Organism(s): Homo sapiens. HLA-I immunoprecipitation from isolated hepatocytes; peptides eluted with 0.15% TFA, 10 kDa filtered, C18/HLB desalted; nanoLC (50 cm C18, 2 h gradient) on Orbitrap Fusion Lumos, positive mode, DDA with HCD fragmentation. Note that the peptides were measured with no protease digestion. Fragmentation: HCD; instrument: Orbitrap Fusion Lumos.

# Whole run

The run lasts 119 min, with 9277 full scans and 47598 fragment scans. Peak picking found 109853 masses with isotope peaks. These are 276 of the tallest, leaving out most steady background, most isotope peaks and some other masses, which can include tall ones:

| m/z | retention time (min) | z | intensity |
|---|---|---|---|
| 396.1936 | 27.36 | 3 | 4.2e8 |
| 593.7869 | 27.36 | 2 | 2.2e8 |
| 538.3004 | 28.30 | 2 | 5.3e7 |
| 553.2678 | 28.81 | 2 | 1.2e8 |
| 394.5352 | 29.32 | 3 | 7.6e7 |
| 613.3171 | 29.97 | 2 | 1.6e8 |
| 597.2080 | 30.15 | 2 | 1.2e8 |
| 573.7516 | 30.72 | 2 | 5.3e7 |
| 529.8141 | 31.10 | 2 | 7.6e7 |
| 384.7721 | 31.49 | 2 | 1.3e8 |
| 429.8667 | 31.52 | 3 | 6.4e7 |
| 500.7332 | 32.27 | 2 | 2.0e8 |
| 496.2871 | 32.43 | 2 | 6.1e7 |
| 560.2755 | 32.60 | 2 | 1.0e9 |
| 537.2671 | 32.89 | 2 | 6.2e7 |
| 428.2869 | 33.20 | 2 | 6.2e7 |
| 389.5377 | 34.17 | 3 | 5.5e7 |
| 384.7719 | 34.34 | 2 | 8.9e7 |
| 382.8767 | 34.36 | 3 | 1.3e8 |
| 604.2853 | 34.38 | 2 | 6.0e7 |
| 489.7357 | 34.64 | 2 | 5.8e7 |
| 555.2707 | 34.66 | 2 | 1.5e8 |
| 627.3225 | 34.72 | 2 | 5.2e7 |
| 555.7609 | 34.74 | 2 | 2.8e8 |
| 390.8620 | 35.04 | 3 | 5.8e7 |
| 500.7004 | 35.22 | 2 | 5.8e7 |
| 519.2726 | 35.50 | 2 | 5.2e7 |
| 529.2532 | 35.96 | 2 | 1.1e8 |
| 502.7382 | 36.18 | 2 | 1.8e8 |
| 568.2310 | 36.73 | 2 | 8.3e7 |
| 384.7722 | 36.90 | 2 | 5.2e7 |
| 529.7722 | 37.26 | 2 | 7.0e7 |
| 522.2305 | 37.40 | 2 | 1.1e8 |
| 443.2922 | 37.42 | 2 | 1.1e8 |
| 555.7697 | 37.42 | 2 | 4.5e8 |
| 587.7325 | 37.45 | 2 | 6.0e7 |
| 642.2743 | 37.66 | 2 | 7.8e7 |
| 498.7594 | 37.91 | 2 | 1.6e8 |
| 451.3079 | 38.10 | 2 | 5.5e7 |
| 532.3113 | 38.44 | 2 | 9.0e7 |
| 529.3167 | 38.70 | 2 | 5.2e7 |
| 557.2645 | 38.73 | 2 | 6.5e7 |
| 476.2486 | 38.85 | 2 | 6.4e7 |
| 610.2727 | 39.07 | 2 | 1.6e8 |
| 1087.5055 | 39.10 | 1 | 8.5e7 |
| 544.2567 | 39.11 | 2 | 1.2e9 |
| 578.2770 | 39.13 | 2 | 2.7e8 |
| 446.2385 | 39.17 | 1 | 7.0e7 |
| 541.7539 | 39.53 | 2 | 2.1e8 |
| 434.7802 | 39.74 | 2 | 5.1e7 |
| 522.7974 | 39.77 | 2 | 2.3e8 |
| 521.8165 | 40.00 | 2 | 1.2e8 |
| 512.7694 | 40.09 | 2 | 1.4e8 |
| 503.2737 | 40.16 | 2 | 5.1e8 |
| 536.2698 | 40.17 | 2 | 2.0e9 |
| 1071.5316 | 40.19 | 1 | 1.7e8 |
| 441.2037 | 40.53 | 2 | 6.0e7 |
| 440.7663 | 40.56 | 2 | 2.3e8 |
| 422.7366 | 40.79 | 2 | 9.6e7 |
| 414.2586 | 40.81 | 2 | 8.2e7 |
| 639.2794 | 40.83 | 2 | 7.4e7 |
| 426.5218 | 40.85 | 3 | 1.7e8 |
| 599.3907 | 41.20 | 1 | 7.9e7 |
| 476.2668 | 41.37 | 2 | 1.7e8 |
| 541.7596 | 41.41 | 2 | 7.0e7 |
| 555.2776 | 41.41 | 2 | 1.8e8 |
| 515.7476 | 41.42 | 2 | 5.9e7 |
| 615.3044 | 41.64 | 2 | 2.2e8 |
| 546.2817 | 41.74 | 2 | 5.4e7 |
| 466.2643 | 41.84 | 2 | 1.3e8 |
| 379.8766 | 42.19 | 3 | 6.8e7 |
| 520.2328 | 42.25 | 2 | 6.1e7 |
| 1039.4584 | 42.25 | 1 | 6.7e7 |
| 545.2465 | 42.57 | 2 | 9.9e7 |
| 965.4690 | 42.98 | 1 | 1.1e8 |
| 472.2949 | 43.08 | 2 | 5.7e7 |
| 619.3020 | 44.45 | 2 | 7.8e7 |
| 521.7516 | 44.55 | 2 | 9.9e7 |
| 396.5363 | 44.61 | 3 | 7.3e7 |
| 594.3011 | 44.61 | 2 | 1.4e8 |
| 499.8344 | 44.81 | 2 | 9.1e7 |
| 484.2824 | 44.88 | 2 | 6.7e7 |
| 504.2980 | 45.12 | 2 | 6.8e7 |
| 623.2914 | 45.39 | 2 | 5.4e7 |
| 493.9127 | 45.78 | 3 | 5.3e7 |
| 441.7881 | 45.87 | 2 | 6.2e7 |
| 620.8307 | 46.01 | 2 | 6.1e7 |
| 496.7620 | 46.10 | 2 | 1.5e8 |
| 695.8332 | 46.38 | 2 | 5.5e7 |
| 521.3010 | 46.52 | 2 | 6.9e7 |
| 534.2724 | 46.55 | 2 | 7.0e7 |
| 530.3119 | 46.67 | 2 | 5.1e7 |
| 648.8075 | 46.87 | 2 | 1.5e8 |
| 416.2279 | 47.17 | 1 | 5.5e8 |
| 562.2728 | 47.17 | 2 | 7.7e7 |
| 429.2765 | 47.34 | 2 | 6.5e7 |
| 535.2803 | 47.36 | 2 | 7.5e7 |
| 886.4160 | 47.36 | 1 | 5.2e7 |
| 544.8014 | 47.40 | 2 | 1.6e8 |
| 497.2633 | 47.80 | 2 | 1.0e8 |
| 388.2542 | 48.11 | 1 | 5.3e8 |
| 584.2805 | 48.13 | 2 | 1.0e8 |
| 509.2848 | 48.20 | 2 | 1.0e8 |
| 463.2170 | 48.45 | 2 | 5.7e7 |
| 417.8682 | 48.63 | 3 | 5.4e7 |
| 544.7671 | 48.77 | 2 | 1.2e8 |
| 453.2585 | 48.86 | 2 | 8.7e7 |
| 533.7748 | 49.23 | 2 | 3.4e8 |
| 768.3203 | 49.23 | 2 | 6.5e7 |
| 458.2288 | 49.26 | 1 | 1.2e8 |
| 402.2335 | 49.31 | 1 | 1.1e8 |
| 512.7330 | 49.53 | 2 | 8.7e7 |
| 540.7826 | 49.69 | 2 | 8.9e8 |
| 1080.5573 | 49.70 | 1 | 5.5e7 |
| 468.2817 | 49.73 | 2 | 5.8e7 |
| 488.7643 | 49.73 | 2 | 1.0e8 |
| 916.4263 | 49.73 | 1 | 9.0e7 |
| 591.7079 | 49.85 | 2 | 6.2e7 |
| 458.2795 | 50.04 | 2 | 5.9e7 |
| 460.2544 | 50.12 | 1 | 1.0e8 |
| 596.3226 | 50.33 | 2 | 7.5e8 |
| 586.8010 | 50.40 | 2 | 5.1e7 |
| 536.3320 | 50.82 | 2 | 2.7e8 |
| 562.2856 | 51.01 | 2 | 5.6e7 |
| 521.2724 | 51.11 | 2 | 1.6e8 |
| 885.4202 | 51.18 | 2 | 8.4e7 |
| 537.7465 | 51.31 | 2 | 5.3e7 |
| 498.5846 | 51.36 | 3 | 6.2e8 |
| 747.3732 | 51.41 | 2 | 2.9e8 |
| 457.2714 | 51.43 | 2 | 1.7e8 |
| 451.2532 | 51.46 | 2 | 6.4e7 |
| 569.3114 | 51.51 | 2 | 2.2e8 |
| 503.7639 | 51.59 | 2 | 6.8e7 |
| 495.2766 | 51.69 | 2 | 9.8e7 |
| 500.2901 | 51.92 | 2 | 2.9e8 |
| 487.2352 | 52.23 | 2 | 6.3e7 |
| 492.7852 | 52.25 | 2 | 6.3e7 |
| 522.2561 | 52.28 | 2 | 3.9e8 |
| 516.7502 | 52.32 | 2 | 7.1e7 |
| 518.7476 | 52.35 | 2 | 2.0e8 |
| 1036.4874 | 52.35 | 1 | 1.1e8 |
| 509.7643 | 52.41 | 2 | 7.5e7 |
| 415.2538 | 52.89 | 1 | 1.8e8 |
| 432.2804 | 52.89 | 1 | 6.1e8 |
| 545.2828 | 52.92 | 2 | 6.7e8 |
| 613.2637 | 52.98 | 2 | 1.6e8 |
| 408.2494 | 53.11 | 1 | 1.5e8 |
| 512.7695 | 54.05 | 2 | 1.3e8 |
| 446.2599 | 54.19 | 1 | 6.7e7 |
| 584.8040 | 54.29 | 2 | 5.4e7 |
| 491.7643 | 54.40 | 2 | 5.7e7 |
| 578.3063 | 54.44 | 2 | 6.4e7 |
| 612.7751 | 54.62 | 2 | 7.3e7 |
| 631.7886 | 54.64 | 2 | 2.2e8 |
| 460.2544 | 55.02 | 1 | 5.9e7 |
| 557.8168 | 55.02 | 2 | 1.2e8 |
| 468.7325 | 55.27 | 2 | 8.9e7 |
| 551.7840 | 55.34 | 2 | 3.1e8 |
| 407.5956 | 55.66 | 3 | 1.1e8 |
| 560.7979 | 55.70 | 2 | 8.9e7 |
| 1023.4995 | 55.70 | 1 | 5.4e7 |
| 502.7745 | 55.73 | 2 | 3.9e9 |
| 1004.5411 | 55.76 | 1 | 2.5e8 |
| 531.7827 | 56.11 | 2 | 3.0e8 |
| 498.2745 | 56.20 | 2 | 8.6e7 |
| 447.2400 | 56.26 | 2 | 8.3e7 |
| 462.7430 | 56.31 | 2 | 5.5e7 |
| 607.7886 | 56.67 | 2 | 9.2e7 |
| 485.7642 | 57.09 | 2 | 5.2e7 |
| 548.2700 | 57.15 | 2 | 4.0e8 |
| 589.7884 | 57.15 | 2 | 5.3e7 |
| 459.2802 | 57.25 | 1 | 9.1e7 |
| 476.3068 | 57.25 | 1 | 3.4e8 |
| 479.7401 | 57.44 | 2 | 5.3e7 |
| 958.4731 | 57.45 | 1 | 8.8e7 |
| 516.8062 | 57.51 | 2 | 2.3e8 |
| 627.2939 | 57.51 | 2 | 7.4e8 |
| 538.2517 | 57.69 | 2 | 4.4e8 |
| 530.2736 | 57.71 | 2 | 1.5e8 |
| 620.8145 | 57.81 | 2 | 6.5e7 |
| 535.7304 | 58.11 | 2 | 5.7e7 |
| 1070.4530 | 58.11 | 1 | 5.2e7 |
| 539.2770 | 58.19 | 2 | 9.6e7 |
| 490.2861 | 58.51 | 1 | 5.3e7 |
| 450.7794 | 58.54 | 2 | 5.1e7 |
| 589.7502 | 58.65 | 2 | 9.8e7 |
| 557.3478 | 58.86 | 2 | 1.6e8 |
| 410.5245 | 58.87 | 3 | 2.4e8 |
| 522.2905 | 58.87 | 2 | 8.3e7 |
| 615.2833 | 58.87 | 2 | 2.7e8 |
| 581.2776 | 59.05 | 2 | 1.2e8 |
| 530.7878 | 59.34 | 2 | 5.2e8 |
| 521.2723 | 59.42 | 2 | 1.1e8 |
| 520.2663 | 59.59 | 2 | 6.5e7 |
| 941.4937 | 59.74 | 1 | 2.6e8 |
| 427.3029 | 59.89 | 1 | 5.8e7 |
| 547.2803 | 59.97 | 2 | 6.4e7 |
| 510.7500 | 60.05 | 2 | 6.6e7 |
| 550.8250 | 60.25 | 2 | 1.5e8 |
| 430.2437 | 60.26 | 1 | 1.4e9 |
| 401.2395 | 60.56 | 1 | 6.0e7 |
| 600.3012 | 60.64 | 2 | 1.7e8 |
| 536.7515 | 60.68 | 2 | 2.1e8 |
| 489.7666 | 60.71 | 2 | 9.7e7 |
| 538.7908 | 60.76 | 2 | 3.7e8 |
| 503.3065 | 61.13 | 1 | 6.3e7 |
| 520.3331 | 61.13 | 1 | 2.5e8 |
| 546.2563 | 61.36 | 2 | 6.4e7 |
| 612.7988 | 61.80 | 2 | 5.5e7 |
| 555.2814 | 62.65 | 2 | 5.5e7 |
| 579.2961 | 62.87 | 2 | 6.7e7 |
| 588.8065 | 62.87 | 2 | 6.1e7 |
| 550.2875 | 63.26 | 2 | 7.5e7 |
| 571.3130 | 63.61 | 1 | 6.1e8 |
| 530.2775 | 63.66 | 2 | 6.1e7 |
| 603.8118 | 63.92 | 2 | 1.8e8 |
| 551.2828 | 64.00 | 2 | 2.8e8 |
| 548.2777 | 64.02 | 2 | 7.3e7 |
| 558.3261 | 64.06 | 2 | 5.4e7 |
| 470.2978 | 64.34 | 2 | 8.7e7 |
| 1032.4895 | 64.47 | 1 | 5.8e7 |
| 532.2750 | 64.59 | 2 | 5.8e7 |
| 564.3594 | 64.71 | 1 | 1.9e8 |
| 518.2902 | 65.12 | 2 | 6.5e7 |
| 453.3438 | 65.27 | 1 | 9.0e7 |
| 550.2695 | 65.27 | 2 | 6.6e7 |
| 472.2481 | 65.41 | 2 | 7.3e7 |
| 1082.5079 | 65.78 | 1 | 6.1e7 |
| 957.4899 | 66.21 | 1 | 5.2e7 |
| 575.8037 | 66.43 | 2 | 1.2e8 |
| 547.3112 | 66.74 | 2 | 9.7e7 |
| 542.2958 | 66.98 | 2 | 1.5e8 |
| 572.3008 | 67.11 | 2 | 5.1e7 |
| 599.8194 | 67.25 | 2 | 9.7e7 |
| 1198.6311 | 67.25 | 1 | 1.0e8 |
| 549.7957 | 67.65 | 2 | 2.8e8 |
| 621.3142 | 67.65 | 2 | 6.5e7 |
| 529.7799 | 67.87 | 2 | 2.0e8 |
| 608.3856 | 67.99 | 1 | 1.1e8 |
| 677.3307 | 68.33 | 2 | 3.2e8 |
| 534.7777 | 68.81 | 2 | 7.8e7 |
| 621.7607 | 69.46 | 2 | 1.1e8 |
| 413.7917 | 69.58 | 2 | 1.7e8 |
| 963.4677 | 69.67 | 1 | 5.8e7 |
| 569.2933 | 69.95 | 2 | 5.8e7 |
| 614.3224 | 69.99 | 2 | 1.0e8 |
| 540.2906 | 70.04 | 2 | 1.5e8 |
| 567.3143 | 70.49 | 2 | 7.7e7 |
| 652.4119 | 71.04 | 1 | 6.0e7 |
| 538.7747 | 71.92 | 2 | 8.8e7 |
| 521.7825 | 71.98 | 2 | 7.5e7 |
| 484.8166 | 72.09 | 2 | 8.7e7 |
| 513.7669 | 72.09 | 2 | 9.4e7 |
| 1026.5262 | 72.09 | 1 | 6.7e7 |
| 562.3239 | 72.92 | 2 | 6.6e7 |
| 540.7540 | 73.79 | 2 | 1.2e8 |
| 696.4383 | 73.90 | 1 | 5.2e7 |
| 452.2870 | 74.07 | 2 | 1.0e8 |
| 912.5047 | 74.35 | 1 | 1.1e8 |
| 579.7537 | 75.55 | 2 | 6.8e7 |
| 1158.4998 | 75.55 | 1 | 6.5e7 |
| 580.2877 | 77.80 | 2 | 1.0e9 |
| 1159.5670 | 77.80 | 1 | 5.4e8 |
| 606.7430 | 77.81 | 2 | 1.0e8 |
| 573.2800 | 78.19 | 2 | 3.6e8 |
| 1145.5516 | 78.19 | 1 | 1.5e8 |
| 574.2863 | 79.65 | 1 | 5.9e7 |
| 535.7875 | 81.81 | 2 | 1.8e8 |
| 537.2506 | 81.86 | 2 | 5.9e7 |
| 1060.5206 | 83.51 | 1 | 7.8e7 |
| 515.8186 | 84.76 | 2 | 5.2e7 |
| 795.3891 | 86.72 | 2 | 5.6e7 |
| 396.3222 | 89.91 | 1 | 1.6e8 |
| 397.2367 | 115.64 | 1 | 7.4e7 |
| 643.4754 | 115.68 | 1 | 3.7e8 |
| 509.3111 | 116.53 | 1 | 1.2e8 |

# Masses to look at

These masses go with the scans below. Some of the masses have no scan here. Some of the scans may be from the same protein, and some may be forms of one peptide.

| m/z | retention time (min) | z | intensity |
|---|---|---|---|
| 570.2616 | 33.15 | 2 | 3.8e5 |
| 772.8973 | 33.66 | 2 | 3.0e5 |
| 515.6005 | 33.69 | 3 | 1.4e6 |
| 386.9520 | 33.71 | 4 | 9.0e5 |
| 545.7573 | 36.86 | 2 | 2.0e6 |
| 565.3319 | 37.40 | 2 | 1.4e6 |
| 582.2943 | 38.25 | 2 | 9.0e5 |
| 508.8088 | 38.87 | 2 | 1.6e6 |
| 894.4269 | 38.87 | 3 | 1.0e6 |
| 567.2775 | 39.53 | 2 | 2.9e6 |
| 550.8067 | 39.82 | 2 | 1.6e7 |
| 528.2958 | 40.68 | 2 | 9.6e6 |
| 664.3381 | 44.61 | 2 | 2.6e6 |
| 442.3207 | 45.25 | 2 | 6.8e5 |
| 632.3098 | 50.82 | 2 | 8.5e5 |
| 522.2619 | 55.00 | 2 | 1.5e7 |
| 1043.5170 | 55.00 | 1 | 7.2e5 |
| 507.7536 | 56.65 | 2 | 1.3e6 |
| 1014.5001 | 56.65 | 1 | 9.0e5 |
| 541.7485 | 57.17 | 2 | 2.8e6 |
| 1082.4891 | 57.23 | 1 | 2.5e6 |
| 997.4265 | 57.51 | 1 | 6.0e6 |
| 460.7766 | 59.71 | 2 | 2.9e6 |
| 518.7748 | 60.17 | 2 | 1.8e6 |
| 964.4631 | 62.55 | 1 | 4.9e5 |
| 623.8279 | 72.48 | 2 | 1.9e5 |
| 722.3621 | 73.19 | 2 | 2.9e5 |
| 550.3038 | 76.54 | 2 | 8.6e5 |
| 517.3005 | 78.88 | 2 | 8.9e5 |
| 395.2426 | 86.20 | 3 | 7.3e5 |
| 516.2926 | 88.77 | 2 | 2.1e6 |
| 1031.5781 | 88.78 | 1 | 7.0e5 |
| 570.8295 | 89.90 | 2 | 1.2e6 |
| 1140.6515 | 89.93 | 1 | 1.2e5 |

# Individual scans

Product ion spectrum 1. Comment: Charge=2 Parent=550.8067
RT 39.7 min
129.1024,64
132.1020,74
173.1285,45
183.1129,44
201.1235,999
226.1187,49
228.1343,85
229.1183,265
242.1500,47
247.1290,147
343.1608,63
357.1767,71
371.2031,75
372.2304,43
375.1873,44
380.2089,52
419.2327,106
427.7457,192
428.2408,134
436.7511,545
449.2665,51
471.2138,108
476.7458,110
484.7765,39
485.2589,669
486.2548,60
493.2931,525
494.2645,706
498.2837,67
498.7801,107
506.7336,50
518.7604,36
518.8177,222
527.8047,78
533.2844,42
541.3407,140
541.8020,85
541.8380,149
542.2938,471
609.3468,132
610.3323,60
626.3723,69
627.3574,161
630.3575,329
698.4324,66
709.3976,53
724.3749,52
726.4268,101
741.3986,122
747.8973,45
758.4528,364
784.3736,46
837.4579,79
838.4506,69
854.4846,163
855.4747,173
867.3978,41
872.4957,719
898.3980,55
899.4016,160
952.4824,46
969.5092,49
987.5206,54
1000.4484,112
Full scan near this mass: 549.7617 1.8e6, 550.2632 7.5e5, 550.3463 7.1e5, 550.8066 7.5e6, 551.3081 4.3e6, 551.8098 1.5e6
Fragment assignments: 132.1020 [y1], 247.1290 [y2], 375.1873 [y3], 630.3575 [y5], 758.4528 [y6], 872.4957 [y7], 436.7511 [y7++], 493.2931 [y8++], 229.1183 [b2], 343.1608 [b3], 627.3574 [b5], 726.4268 [b6], 854.4846 [b7], 427.7457 [b7++], 969.5092 [b8], 485.2589 [b8++], 357.1767 [y3-H2O], 855.4747 [y7-NH3], 428.2408 [y7-NH3++], 484.7765 [y8-NH3++], 609.3468 [b5-H2O], 610.3323 [b5-NH3], 709.3976 [b6-NH3], 837.4579 [b7-NH3], 419.2327 [b7-NH3++], 952.4824 [b8-NH3], 476.7458 [b8-NH3++], 201.1235 [a2], 698.4324 [a6], 541.8020 [precursor-H2O++], 542.2938 [precursor-NH3++], 228.1343 [int. LN]
Best candidate: DLNKRVQDL, probability 99%

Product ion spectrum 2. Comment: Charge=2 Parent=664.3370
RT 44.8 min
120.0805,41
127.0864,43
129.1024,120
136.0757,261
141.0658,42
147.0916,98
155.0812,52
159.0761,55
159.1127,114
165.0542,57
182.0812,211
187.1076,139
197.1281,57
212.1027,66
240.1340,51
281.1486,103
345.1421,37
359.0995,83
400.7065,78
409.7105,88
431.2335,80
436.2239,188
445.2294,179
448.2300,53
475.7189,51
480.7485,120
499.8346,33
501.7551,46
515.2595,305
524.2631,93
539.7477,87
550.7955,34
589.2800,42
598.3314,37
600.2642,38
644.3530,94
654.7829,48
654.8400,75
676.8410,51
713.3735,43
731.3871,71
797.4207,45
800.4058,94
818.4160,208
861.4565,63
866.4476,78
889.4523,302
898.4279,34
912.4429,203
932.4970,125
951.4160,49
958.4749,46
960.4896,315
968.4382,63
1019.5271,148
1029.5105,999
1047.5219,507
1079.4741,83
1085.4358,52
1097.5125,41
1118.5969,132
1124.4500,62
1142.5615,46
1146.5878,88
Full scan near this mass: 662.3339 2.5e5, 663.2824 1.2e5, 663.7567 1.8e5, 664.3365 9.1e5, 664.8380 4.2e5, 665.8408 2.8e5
Fragment assignments: 182.0812 [y1], 281.1486 [y2], 448.2300 [b4], 644.3530 [b6], 731.3871 [b7], 818.4160 [b8], 409.7105 [b8++], 889.4523 [b9], 445.2294 [b9++], 960.4896 [b10], 480.7485 [b10++], 1047.5219 [b11], 524.2631 [b11++], 1146.5878 [b12], 713.3735 [b7-H2O], 800.4058 [b8-H2O], 400.7065 [b8-H2O++], 436.2239 [b9-H2O++], 1029.5105 [b11-H2O], 515.2595 [b11-H2O++], 861.4565 [a9], 932.4970 [a10], 1019.5271 [a11], 1118.5969 [a12], 141.0658 [int. SA-H2O], 159.0761 [int. SA], 159.1127 [int. VS-CO], 187.1076 [int. VS], 197.1281 [int. PV], 136.0757 [immonium Y]
Best candidate: YGARPVSSAASVY, probability 99%

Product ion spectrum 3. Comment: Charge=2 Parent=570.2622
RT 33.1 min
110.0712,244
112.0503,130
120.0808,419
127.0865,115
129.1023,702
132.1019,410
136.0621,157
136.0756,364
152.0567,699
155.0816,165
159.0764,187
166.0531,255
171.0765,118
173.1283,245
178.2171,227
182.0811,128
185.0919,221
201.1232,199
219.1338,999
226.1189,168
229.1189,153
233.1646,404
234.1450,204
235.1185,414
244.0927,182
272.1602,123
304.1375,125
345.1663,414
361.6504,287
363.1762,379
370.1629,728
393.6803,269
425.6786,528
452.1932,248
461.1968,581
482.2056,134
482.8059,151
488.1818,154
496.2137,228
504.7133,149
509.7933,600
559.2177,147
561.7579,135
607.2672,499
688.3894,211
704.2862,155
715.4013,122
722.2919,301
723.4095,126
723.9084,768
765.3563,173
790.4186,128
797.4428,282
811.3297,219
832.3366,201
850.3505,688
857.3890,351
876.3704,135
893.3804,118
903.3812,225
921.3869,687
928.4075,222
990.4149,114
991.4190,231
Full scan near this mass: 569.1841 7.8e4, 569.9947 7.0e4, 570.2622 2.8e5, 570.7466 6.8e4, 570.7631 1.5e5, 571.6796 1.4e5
Fragment assignments: 132.1019 [y1], 219.1338 [y2], 235.1185 [b2], 363.1762 [b3], 607.2672 [b5], 304.1375 [b5++], 722.2919 [b6], 361.6504 [b6++], 850.3505 [b7], 425.6786 [b7++], 921.3869 [b8], 461.1968 [b8++], 504.7133 [b9++], 201.1232 [y2-H2O], 272.1602 [y3-H2O], 345.1663 [b3-H2O], 704.2862 [b6-H2O], 832.3366 [b7-H2O], 857.3890 [b8-CH4SO], 903.3812 [b8-H2O], 452.1932 [b8-H2O++], 990.4149 [b9-H2O], 159.0764 [int. AS], 226.1189 [int. PQ], 244.0927 [int. DQ], 488.1818 [int. QPM[Oxidation]D], 559.2177 [int. PM[Oxidation]DQA], 110.0712 [immonium H]
Best candidate: HPQPM[Oxidation]DQASL, probability 99%

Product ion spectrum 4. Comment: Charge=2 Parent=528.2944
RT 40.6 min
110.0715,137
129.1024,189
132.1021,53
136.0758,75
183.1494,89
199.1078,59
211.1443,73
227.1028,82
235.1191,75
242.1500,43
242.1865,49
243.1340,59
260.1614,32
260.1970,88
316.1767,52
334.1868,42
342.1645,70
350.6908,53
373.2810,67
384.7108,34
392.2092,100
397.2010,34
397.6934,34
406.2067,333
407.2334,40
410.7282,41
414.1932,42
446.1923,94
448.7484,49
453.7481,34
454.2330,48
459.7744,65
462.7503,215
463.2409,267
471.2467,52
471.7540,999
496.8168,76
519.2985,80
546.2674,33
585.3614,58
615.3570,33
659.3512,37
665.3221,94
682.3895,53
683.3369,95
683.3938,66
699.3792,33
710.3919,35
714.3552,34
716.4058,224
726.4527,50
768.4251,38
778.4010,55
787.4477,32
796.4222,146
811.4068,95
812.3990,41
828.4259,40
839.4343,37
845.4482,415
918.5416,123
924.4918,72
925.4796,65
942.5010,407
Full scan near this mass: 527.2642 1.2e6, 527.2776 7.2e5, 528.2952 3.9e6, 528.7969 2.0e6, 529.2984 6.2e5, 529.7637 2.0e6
Fragment assignments: 132.1021 [y1], 260.1614 [y2], 615.3570 [y5], 716.4058 [y6], 845.4482 [y7], 942.5010 [y8], 471.7540 [y8++], 211.1443 [b2], 924.4918 [b8], 462.7503 [b8++], 242.1500 [y2-H2O], 243.1340 [y2-NH3], 699.3792 [y6-NH3], 828.4259 [y7-NH3], 925.4796 [y8-NH3], 463.2409 [y8-NH3++], 453.7481 [b8-H2O++], 454.2330 [b8-NH3++], 183.1494 [a2], 199.1078 [int. PE-CO], 227.1028 [int. PE]
Best candidate: LPETRQAQL, probability 99%
Looks chimeric with: HPVHPDIKL [z=2] - 235.1191 [b2], 260.1970 [y2], 334.1868 [b3], 373.2810 [y3], 471.2467 [b4], 585.3614 [y5], 918.5416 [y8]

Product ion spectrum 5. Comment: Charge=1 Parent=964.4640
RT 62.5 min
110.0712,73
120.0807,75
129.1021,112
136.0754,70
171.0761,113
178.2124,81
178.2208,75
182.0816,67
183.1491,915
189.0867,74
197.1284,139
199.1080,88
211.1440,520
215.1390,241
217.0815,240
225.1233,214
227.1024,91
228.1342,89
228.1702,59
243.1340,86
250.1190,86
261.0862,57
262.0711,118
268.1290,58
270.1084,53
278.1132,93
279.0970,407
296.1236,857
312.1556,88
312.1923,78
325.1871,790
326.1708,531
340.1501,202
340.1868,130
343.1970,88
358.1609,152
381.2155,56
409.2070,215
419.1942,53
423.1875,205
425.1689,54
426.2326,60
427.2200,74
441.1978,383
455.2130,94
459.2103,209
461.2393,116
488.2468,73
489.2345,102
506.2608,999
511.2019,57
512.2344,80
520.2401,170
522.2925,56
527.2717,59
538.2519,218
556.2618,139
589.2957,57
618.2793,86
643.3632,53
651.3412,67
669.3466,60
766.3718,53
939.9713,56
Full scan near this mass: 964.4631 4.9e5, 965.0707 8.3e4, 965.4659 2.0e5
Fragment assignments: 182.0816 [y1], 296.1236 [y2], 409.2070 [y3], 506.2608 [y4], 243.1340 [b2], 358.1609 [b3], 459.2103 [b4], 556.2618 [b5], 669.3466 [b6], 278.1132 [y2-H2O], 488.2468 [y4-H2O], 489.2345 [y4-NH3], 589.2957 [y5-H2O], 441.1978 [b4-H2O], 538.2519 [b5-H2O], 651.3412 [b6-H2O], 215.1390 [a2], 312.1923 [int. TPI], 325.1871 [int. PIN], 426.2326 [int. TPIN], 427.2200 [int. LDTP], 136.0754 [immonium Y]
Best candidate: ELDTPINY, probability 99%

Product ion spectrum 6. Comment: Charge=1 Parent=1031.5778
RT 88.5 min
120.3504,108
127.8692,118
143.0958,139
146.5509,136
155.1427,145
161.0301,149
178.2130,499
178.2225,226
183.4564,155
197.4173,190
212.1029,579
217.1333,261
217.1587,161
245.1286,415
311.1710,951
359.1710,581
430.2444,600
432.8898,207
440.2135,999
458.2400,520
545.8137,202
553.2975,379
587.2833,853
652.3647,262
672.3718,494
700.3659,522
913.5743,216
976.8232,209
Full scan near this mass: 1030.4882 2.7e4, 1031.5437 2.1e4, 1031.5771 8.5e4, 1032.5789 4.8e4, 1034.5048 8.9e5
Fragment assignments: 245.1286 [b2], 359.1710 [b3], 458.2400 [b4], 587.2833 [b5], 700.3659 [b6], 217.1333 [a2], 430.2444 [a4], 672.3718 [a6], 311.1710 [int. PNV], 440.2135 [int. PNVE], 553.2975 [int. PNVEI], 652.3647 [int. PNVEIV]
Best candidate: FPNVEIVTI, probability 95%

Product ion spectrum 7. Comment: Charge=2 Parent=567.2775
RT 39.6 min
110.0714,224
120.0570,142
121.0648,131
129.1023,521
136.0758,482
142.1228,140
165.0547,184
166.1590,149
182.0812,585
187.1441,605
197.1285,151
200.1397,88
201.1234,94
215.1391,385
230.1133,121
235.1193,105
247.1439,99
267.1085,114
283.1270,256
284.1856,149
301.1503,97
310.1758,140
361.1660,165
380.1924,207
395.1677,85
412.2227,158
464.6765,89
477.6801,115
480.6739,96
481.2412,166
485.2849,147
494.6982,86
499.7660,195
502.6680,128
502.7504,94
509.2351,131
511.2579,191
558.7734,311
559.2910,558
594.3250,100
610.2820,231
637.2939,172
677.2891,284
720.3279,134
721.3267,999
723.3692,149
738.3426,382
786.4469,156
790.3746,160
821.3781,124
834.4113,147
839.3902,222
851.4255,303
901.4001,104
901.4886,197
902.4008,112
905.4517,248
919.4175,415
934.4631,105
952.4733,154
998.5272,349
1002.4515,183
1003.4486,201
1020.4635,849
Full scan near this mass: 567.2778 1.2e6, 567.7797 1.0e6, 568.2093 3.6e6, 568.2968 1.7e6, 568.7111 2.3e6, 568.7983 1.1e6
Fragment assignments: 182.0812 [y1], 283.1270 [y2], 677.2891 [y5], 790.3746 [y6], 919.4175 [y7], 1020.4635 [y8], 215.1391 [b2], 594.3250 [b5], 723.3692 [b6], 851.4255 [b7], 952.4733 [b8], 901.4001 [y7-H2O], 1002.4515 [y8-H2O], 197.1285 [b2-H2O], 934.4631 [b8-H2O], 187.1441 [a2], 267.1085 [int. HE], 380.1924 [int. EIH], 395.1677 [int. HEQ], 481.2412 [int. TEIH], 509.2351 [int. EIHE], 110.0714 [immonium H], 136.0758 [immonium Y], 902.4008 [y7-H2O iso1], 1003.4486 [y8-H2O iso1]
Best candidate: ITEIHEQTY, probability 99%
Looks chimeric with: QTALPGNDRY [z=2] - 230.1133 [b2], 301.1503 [b3], 721.3267 [y6], 834.4113 [y7], 905.4517 [y8]

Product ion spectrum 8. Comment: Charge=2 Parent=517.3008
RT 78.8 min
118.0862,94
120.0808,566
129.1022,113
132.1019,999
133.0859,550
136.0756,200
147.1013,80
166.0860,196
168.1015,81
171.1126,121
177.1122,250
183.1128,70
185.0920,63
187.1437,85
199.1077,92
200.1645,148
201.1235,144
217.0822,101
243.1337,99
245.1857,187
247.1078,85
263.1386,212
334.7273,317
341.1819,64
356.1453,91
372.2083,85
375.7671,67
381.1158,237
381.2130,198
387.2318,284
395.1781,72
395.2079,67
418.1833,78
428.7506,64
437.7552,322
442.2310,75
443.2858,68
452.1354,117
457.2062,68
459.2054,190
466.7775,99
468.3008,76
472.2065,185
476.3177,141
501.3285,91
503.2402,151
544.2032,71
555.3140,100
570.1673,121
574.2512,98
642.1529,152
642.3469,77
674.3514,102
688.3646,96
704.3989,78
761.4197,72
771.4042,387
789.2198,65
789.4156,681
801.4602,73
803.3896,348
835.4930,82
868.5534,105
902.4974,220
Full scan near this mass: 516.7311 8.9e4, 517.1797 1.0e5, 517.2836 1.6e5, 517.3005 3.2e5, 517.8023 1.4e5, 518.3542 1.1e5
Fragment assignments: 132.1019 [y1], 245.1857 [y2], 835.4930 [y7], 466.7775 [y8++], 199.1077 [b2], 442.2310 [b4], 555.3140 [b5], 642.3469 [b6], 789.4156 [b7], 395.2079 [b7++], 902.4974 [b8], 771.4042 [b7-H2O], 171.1126 [a2], 761.4197 [a7], 341.1819 [int. PDK], 688.3646 [int. PDKLSF], 120.0808 [immonium F]
Best candidate: TPDKLSFIL, probability 99%

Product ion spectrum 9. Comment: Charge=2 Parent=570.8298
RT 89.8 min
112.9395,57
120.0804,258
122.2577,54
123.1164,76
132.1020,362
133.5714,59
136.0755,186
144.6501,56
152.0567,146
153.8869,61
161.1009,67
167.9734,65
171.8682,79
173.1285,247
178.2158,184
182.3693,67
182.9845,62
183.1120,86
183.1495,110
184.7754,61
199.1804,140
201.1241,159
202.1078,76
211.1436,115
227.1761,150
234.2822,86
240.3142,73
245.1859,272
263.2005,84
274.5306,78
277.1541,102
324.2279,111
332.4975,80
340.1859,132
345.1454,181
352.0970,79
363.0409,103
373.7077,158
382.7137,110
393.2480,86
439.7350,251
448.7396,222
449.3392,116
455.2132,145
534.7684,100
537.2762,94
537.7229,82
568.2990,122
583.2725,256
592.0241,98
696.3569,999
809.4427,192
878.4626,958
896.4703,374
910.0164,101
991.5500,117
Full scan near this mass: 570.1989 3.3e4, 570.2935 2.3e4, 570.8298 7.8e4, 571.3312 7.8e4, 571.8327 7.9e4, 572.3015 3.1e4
Fragment assignments: 132.1020 [y1], 245.1859 [y2], 211.1436 [b2], 324.2279 [b3], 568.2990 [b5], 696.3569 [b6], 809.4427 [b7], 896.4703 [b8], 227.1761 [y2-H2O], 878.4626 [b8-H2O], 991.5500 [b9-H2O], 183.1495 [a2], 173.1285 [int. IS-CO], 183.1120 [int. IS-H2O], 201.1241 [int. IS], 340.1859 [int. PIE], 455.2132 [int. PIED], 583.2725 [int. PIEDQ]
Best candidate: LPIEDQISLL, probability 99%

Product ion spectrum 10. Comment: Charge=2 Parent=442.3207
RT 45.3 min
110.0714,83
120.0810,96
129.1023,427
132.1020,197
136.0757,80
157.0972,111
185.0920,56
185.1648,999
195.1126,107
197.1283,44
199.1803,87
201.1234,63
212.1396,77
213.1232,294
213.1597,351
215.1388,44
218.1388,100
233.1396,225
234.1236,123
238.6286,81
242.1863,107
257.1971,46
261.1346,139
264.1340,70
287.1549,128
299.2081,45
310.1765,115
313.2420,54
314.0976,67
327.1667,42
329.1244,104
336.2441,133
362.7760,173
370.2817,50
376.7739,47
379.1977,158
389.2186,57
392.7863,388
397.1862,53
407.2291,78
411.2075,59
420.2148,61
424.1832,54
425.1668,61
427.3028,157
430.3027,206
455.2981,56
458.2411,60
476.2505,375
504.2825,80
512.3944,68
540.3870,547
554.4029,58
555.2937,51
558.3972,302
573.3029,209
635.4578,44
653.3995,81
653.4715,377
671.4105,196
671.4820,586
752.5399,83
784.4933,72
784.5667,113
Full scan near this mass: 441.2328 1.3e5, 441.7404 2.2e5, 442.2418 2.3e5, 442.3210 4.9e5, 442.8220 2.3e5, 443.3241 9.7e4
Fragment assignments: 132.1020 [y1], 430.3027 [y4], 558.3972 [y5], 671.4820 [y6], 336.2441 [y6++], 784.5667 [y7], 392.7863 [y7++], 213.1597 [b2], 653.4715 [b6], 752.5399 [b7], 376.7739 [b7++], 635.4578 [b6-H2O], 185.1648 [a2], 299.2081 [int. KAV], 370.2817 [int. LKK], 427.3028 [int. KKAV]
Best candidate: VLLKKAVL, probability 95%

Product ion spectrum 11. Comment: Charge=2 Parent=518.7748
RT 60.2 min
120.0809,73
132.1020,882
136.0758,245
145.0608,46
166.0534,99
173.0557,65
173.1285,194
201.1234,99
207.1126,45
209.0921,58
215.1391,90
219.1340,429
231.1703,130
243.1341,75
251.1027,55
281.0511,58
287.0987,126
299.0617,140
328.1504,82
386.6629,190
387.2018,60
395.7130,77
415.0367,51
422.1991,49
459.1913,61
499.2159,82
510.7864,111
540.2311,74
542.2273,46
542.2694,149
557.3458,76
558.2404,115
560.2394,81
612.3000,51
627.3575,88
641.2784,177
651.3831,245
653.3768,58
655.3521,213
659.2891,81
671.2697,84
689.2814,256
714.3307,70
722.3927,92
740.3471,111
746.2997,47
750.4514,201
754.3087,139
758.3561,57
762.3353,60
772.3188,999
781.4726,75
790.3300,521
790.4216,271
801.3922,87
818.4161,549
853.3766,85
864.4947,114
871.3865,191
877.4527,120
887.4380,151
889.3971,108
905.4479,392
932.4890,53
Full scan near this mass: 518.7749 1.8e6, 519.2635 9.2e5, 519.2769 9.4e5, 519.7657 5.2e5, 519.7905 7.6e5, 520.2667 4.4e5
Fragment assignments: 132.1020 [y1], 219.1340 [y2], 651.3831 [y5], 750.4514 [y6], 864.4947 [y7], 173.0557 [b2], 287.0987 [b3], 542.2694 [b5], 655.3521 [b6], 818.4161 [b7], 905.4479 [b8], 201.1234 [y2-H2O], 801.3922 [b7-NH3], 887.4380 [b8-H2O], 145.0608 [a2], 627.3575 [a6], 790.4216 [a7], 877.4527 [a8], 251.1027 [int. YS], 136.0758 [immonium Y]
Best candidate: DGNVRLYSI, probability 99%

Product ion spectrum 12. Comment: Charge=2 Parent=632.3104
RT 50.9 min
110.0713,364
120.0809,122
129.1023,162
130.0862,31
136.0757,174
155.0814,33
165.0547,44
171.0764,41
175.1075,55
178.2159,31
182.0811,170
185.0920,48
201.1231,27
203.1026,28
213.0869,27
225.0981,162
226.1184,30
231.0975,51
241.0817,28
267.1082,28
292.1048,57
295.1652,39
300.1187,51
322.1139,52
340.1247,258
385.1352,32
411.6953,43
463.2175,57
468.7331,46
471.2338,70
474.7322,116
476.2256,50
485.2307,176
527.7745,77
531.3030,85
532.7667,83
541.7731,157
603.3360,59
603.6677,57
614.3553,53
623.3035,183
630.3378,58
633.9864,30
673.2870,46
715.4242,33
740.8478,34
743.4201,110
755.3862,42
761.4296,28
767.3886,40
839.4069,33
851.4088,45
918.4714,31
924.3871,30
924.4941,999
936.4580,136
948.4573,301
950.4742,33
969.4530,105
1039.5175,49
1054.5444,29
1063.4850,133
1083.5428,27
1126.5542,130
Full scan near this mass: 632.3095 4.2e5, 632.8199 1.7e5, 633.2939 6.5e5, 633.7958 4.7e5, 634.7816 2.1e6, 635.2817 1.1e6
Fragment assignments: 182.0811 [y1], 295.1652 [y2], 924.4941 [y7], 1039.5175 [y8], 1126.5542 [y9], 225.0981 [b2], 340.1247 [b3], 411.6953 [b7++], 969.4530 [b8], 485.2307 [b8++], 541.7731 [b9++], 322.1139 [b3-H2O], 476.2256 [b8-H2O++], 532.7667 [b9-H2O++], 623.3035 [precursor-H2O++], 185.0920 [int. DP-CO], 213.0869 [int. DP], 300.1187 [int. SDP], 630.3378 [int. PRQTF], 743.4201 [int. PRQTFL], 110.0713 [immonium H], 120.0809 [immonium F], 136.0757 [immonium Y]
Best candidate: HSDPRQTFLY, probability 99%

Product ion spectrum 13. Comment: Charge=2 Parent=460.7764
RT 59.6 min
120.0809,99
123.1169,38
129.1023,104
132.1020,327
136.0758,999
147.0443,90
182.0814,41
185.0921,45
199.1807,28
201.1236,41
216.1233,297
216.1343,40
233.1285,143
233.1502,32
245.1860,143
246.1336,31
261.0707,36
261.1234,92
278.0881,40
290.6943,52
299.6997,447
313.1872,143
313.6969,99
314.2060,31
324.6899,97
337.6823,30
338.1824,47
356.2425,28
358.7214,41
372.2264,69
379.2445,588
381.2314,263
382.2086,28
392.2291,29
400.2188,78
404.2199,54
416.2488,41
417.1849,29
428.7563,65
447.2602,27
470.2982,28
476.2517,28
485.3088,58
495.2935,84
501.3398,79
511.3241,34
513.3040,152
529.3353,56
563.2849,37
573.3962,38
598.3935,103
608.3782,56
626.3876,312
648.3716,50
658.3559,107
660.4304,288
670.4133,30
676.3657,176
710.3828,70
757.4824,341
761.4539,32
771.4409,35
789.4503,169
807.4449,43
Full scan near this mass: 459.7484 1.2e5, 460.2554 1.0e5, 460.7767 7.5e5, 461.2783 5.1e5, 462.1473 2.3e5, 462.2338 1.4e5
Fragment assignments: 132.1020 [y1], 245.1860 [y2], 573.3962 [y5], 660.4304 [y6], 757.4824 [y7], 379.2445 [y7++], 261.1234 [b2], 476.2517 [b4], 563.2849 [b5], 676.3657 [b6], 789.4503 [b7], 658.3559 [b6-H2O], 771.4409 [b7-H2O], 233.1285 [a2], 648.3716 [a6], 761.4539 [a7], 185.0921 [int. PS], 201.1236 [int. SI], 216.1343 [int. SK], 313.1872 [int. PSK], 314.2060 [int. SIL], 400.2188 [int. PSKS], 416.2488 [int. SKSI], 513.3040 [int. PSKSI], 626.3876 [int. PSKSIL], 136.0758 [immonium Y]
Best candidate: YPSKSILL, probability 60%; alternatively YPSKSIIL, probability 35%
The sequence fits with Ile and with Leu.

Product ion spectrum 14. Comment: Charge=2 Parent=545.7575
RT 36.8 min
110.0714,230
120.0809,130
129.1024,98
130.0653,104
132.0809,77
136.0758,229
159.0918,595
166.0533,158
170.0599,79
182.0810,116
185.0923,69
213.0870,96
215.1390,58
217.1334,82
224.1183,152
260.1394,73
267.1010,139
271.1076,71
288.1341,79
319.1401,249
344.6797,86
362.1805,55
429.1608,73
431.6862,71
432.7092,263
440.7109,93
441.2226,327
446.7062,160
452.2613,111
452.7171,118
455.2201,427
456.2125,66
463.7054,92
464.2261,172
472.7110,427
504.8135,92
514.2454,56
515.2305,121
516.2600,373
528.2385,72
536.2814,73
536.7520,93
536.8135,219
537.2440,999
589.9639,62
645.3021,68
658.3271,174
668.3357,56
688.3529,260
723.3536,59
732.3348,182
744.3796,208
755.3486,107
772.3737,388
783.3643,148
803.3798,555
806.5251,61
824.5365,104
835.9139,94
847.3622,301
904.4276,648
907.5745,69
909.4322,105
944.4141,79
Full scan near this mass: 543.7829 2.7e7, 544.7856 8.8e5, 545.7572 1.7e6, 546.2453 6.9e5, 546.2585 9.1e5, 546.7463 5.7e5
Fragment assignments: 182.0810 [y1], 319.1401 [y2], 688.3529 [y6], 344.6797 [y6++], 803.3798 [y7], 904.4276 [y8], 452.7171 [y8++], 288.1341 [b2], 772.3737 [b7], 909.4322 [b8], 455.2201 [b8++], 755.3486 [b7-NH3], 446.7062 [b8-NH3++], 260.1394 [a2], 744.3796 [a7], 536.7520 [precursor-H2O++], 537.2440 [precursor-NH3++], 110.0714 [immonium H], 136.0758 [immonium Y], 159.0918 [immonium W]
Best candidate: WTDGRGVHY, probability 99%

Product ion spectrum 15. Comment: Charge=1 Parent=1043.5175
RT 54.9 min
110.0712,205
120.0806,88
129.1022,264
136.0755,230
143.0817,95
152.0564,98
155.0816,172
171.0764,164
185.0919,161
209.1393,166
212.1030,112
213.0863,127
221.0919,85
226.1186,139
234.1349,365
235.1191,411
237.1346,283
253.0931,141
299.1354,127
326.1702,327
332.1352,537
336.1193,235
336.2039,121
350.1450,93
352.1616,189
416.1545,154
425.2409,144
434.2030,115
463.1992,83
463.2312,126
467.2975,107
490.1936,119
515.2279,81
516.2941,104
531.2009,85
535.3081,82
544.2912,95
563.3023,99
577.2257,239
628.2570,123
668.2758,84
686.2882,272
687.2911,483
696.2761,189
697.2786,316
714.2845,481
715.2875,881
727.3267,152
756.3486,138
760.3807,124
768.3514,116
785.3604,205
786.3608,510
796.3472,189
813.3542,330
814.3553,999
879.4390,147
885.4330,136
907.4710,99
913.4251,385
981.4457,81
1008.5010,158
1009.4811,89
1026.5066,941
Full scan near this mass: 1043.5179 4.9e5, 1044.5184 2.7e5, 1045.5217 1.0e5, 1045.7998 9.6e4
Fragment assignments: 467.2975 [y4], 185.0919 [b2], 299.1354 [b3], 577.2257 [b5], 714.2845 [b6], 813.3542 [b7], 696.2761 [b6-H2O], 686.2882 [a6], 785.3604 [a7], 336.2039 [int. HVV], 352.1616 [int. DHV], 416.1545 [int. YDH], 490.1936 [int. PNYD], 515.2279 [int. YDHV], 110.0712 [immonium H], 136.0755 [immonium Y]
Best candidate: SPNYDHVVL, probability 98%

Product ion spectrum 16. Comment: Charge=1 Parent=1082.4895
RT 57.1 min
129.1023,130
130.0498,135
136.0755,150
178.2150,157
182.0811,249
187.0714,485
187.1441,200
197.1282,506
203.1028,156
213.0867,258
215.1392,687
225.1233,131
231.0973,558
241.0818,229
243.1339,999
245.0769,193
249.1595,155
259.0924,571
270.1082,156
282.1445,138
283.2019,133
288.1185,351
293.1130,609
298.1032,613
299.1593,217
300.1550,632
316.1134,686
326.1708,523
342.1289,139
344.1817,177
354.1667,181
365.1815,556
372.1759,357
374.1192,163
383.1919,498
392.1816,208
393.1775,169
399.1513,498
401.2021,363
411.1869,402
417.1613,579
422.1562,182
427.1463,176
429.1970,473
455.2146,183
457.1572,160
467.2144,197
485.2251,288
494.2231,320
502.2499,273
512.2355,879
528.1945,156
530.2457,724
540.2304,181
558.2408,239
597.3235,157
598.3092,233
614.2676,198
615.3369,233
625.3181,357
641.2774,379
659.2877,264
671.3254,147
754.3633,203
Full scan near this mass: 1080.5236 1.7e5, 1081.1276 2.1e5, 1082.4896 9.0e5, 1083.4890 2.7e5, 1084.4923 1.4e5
Fragment assignments: 182.0811 [y1], 215.1392 [b2], 344.1817 [b3], 401.2021 [b4], 530.2457 [b5], 293.1130 [y2-H2O], 422.1562 [y3-H2O], 383.1919 [b4-H2O], 512.2355 [b5-H2O], 625.3181 [b6-H2O], 754.3633 [b7-H2O], 187.1441 [a2], 502.2499 [a5], 270.1082 [int. TEG-H2O], 282.1445 [int. GEL-H2O], 288.1185 [int. TEG], 298.1032 [int. EGE-H2O], 300.1550 [int. GEL], 316.1134 [int. EGE], 354.1667 [int. ELE-H2O], 372.1759 [int. ELE], 417.1613 [int. TEGE], 429.1970 [int. EGEL], 136.0755 [immonium Y]
Best candidate: LTEGELEEY, probability 98%

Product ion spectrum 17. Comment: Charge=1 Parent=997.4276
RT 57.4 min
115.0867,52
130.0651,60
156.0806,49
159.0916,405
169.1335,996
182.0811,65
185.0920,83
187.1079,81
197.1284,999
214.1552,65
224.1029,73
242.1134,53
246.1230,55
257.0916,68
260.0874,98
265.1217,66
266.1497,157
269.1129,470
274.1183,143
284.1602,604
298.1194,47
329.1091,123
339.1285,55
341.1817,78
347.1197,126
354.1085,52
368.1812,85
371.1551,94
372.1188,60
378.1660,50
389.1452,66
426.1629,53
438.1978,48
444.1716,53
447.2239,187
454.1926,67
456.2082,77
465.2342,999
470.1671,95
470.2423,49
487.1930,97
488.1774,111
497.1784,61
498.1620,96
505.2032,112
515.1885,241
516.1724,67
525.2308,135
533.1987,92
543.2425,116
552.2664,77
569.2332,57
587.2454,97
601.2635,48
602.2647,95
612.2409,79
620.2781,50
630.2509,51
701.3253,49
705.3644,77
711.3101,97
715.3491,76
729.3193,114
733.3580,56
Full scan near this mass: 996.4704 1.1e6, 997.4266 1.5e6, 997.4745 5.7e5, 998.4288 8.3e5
Fragment assignments: 182.0811 [y1], 269.1129 [y2], 368.1812 [y3], 465.2342 [y4], 552.2664 [y5], 274.1183 [b2], 389.1452 [b3], 533.1987 [b5], 630.2509 [b6], 729.3193 [b7], 447.2239 [y4-H2O], 515.1885 [b5-H2O], 612.2409 [b6-H2O], 711.3101 [b7-H2O], 246.1230 [a2], 505.2032 [a5], 701.3253 [a7], 224.1029 [int. GSP-H2O], 242.1134 [int. GSP], 260.0874 [int. SDG], 266.1497 [int. SPV-H2O], 284.1602 [int. SPV], 341.1817 [int. GSPV], 347.1197 [int. SDGS], 159.0916 [immonium W]
Best candidate: WSDGSPVSY, probability 99%

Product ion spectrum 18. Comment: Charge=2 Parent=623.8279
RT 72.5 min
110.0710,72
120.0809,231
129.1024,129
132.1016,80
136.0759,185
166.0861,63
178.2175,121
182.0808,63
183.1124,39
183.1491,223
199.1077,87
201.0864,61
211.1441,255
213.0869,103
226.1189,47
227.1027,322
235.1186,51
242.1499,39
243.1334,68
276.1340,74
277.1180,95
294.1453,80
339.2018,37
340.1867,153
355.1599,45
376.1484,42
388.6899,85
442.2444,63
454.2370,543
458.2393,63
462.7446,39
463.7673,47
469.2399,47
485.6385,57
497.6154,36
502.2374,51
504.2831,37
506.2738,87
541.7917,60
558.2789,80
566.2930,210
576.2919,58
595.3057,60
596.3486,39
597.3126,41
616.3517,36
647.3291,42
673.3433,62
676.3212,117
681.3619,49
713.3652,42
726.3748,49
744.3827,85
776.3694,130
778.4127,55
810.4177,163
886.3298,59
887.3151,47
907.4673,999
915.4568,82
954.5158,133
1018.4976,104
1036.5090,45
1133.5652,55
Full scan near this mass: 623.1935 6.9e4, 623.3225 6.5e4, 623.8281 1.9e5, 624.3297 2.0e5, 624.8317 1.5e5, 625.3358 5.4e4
Fragment assignments: 132.1016 [y1], 469.2399 [y4], 566.2930 [y5], 713.3652 [y6], 810.4177 [y7], 907.4673 [y8], 454.2370 [y8++], 1036.5090 [y9], 1133.5652 [y10], 211.1441 [b2], 340.1867 [b3], 681.3619 [b6], 778.4127 [b7], 458.2393 [b8++], 558.2789 [b10++], 243.1334 [y2-H2O], 1018.4976 [y9-H2O], 183.1491 [a2], 199.1077 [int. PE-CO], 201.0864 [int. AE], 227.1027 [int. PE], 235.1186 [int. PH], 576.2919 [int. PPFPH], 647.3291 [int. PPFPHA], 110.0710 [immonium H], 120.0809 [immonium F]
Best candidate: LPEPPFPHAEL, probability 99%
Looks chimeric with: APKYHFPIQF [z=2] - 166.0861 [y1], 294.1453 [y2], 504.2831 [y4], 597.3126 [b5], 744.3827 [b6], 954.5158 [b8]

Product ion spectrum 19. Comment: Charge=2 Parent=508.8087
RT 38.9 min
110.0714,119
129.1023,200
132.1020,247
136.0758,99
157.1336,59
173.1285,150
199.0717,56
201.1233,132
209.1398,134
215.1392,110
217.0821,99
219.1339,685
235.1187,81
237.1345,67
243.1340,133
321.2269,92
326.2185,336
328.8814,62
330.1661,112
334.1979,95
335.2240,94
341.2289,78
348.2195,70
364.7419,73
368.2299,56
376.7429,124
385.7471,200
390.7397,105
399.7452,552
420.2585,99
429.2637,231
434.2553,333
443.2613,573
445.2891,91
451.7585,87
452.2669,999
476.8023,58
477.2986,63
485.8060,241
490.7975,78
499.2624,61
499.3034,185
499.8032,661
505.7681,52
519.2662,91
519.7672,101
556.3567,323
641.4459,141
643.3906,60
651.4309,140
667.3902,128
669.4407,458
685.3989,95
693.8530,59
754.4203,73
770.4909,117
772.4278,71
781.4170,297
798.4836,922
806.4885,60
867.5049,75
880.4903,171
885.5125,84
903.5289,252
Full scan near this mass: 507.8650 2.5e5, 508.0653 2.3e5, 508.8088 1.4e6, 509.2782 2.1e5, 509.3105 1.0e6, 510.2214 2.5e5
Fragment assignments: 132.1020 [y1], 219.1339 [y2], 903.5289 [y8], 452.2669 [y8++], 341.2289 [b3], 556.3567 [b5], 669.4407 [b6], 335.2240 [b6++], 798.4836 [b7], 399.7452 [b7++], 885.5125 [b8], 443.2613 [b8++], 201.1233 [y2-H2O], 330.1661 [y3-H2O], 651.4309 [b6-H2O], 326.2185 [b6-H2O++], 390.7397 [b7-H2O++], 867.5049 [b8-H2O], 434.2553 [b8-H2O++], 157.1336 [a2], 641.4459 [a6], 770.4909 [a7], 499.8032 [precursor-H2O++], 199.0717 [int. ES-H2O], 215.1392 [int. LE-CO], 217.0821 [int. ES], 243.1340 [int. LE]
Best candidate: LARSKLESL, probability 99%

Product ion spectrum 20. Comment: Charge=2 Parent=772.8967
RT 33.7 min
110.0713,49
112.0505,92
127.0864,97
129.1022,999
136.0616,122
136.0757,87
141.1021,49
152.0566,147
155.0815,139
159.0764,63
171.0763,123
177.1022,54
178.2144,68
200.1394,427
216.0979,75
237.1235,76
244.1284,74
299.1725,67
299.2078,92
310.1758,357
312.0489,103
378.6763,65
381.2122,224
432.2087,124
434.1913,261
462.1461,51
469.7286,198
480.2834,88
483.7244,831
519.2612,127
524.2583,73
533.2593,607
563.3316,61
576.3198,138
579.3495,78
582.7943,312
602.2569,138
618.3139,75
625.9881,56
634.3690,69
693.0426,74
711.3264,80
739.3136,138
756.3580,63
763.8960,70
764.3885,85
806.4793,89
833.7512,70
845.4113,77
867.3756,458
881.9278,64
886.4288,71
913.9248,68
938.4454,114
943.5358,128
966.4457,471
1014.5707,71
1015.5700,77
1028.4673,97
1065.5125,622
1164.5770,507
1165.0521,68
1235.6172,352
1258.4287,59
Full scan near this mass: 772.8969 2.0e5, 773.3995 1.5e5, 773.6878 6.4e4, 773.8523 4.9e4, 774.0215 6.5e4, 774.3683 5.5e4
Fragment assignments: 310.1758 [y2], 381.2122 [y3], 480.2834 [y4], 579.3495 [y5], 806.4793 [y7], 943.5358 [y8], 1014.5707 [y9], 576.3198 [y10++], 602.2569 [b5], 739.3136 [b6], 867.3756 [b7], 434.1913 [b7++], 966.4457 [b8], 483.7244 [b8++], 1065.5125 [b9], 533.2593 [b9++], 1164.5770 [b10], 582.7943 [b10++], 1235.6172 [b11], 618.3139 [b11++], 524.2583 [b9-H2O++], 237.1235 [a2], 938.4454 [a8], 763.8960 [precursor-H2O++], 764.3885 [precursor-NH3++], 200.1394 [int. AK], 299.2078 [int. VAK], 110.0713 [immonium H], 136.0757 [immonium Y], 1015.5700 [y9 iso1]
Best candidate: YTEHAHQVVVAKY, probability 99%

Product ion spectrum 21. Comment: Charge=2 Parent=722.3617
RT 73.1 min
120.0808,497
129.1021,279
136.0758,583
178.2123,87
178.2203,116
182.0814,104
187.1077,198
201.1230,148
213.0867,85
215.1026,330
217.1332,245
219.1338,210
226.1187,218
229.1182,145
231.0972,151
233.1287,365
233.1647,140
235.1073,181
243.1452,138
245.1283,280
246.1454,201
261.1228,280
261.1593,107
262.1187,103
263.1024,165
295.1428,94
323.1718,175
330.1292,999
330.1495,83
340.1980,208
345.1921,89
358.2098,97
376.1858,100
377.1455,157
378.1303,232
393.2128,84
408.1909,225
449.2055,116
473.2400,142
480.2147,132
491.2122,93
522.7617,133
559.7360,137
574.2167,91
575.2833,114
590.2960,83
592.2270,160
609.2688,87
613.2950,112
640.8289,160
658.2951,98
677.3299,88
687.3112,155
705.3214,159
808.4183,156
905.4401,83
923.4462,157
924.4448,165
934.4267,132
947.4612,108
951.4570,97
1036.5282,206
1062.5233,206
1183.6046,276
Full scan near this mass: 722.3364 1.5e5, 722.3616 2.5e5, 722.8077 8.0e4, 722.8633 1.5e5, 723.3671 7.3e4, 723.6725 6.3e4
Fragment assignments: 219.1338 [y2], 808.4183 [y7], 923.4462 [y8], 1036.5282 [y9], 1183.6046 [y10], 640.8289 [y11++], 261.1228 [b2], 408.1909 [b3], 934.4267 [b8], 1062.5233 [b9], 613.2950 [b10++], 201.1230 [y2-H2O], 905.4401 [y8-H2O], 705.3214 [b6-H2O], 522.7617 [b9-H2O++], 233.1287 [a2], 340.1980 [int. PNK], 358.2098 [int. PFL], 376.1858 [int. FLD], 473.2400 [int. PFLD], 590.2960 [int. PNKYS], 120.0808 [immonium F], 136.0758 [immonium Y], 924.4448 [y8 iso1]
Best candidate: YPFLDSPNKYSL, probability 99%

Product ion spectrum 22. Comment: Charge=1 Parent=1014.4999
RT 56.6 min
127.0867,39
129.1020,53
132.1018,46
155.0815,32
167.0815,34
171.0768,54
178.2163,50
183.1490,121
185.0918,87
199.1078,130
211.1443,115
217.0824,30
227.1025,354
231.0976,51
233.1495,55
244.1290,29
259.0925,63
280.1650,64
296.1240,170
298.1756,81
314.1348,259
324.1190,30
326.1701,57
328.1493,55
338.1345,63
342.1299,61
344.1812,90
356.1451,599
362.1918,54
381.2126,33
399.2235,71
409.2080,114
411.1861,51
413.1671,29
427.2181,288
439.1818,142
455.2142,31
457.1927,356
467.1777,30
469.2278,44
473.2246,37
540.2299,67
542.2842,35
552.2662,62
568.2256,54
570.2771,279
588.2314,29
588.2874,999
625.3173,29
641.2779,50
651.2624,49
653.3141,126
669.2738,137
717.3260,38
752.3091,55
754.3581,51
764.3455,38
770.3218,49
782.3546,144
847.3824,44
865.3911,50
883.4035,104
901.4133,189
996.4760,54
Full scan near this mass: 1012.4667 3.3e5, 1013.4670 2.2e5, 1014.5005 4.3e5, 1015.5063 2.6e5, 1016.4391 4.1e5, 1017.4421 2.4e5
Fragment assignments: 132.1018 [y1], 233.1495 [y2], 362.1918 [y3], 588.2874 [y5], 717.3260 [y6], 901.4133 [y8], 211.1443 [b2], 298.1756 [b3], 427.2181 [b4], 653.3141 [b6], 782.3546 [b7], 883.4035 [b8], 344.1812 [y3-H2O], 473.2246 [y4-H2O], 570.2771 [y5-H2O], 409.2080 [b4-H2O], 764.3455 [b7-H2O], 865.3911 [b8-H2O], 183.1490 [a2], 399.2235 [a4], 625.3173 [a6], 754.3581 [a7], 167.0815 [int. PS-H2O], 185.0918 [int. PS], 199.1078 [int. EP-CO], 217.0824 [int. SE], 227.1025 [int. EP], 231.0976 [int. ET], 259.0925 [int. EE], 296.1240 [int. PSE-H2O], 314.1348 [int. PSE], 338.1345 [int. EPE-H2O], 356.1451 [int. EPE], 411.1861 [int. PSEP], 457.1927 [int. PEET], 540.2299 [int. PSEPE], 669.2738 [int. PSEPEE]
Best candidate: LPSEPEETL, probability 99%

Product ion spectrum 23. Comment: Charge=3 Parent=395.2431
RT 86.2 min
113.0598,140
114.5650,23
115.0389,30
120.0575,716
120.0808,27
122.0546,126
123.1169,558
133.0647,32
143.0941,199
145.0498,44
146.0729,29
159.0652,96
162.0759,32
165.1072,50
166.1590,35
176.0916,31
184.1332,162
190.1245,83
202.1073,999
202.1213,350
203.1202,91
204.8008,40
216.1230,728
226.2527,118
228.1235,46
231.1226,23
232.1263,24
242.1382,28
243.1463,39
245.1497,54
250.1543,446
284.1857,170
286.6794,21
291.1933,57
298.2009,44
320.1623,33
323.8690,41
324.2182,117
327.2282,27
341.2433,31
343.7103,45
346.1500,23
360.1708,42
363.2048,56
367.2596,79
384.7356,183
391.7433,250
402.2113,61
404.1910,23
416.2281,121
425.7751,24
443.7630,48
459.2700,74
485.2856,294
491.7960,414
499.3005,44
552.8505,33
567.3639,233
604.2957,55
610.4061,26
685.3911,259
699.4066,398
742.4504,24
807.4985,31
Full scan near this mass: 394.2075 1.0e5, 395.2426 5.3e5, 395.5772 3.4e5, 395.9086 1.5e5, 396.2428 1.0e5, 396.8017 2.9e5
Fragment assignments: none
Best candidate: unassigned

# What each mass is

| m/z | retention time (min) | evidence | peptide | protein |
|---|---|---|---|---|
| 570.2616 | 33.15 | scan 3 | HPQPM[Oxidation]DQASL | INTS9 |
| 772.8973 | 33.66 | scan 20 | YTEHAHQVVVAKY | WDR1 |
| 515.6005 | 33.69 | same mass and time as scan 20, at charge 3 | YTEHAHQVVVAKY | WDR1 |
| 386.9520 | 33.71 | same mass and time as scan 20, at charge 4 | YTEHAHQVVVAKY | WDR1 |
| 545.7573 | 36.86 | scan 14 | WTDGRGVHY | MRC1 |
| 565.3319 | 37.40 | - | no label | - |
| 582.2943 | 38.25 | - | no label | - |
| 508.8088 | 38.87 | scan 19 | LARSKLESL | TXLNA (or a close relative) |
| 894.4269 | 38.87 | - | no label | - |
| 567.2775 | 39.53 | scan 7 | ITEIHEQTY | MRC1 (or a close relative) |
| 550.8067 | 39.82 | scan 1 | DLNKRVQDL | TXLNA |
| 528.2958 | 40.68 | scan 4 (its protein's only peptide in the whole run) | LPETRQAQL | SLC22A7 (rests on one peptide) |
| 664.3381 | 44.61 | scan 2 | YGARPVSSAASVY | KRT18 (or a close relative) |
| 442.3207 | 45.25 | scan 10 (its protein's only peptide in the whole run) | VLLKKAVL | ABCA6 (rests on one peptide) |
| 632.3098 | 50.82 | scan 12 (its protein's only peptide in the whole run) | HSDPRQTFLY | FAM135A (rests on one peptide) |
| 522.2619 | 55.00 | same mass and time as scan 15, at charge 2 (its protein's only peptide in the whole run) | SPNYDHVVL | EIF3I (rests on one peptide) |
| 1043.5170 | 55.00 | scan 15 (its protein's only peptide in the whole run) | SPNYDHVVL | EIF3I (rests on one peptide) |
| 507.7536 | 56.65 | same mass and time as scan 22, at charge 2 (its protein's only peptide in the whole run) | LPSEPEETL | RETREG2 (rests on one peptide) |
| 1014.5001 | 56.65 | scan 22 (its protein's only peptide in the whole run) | LPSEPEETL | RETREG2 (rests on one peptide) |
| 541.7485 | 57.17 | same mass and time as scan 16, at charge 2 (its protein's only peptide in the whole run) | LTEGELEEY | ADD3 (rests on one peptide) |
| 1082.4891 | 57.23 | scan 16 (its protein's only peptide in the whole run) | LTEGELEEY | ADD3 (rests on one peptide) |
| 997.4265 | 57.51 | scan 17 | WSDGSPVSY | MRC1 |
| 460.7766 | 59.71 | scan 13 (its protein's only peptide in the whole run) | YPSKSILL (I or L uncertain) | LGALS9 (or a close relative) (rests on one peptide) |
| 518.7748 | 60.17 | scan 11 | DGNVRLYSI | WDR1 |
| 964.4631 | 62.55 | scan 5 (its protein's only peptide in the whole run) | ELDTPINY | APC (rests on one peptide) |
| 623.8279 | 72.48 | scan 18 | LPEPPFPHAEL | INTS9 |
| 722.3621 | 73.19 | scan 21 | YPFLDSPNKYSL | BCOR |
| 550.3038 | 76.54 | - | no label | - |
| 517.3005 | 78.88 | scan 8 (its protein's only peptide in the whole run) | TPDKLSFIL | GRK2 (rests on one peptide) |
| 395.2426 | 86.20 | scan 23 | no label | - |
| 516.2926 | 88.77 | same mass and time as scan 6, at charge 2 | FPNVEIVTI | BCOR |
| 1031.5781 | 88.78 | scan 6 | FPNVEIVTI | BCOR |
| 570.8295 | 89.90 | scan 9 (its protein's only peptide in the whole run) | LPIEDQISLL | NR1I3 (or a close relative) (rests on one peptide) |
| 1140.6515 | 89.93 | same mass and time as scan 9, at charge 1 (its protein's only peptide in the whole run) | LPIEDQISLL | NR1I3 (or a close relative) (rests on one peptide) |

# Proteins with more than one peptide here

- Scans 1 and 19: 2 peptides of Alpha-taxilin (TXLNA, P40222). These scans cover residues 236-244 and 480-488 of its 546 residues. 1 of the peptides could also come from a close relative.
- Scans 3 and 18: 2 peptides of Integrator complex subunit 9 (INTS9, Q9NV88). These scans cover residues 246-255 and 357-367 of its 658 residues.
- Scans 6 and 21: 2 peptides of BCL-6 corepressor (BCOR, Q6W2J9). These scans cover residues 204-215 and 1684-1692 of its 1755 residues.
- Scans 7, 14 and 17: 3 peptides of Macrophage mannose receptor 1 (MRC1, P22897). These scans cover residues 257-265, 728-736 and 1022-1030 of its 1456 residues. 1 of the peptides could also come from a close relative.
- Scans 11 and 20: 2 peptides of WD repeat-containing protein 1 (WDR1, O75083). These scans cover residues 54-66 and 466-474 of its 606 residues.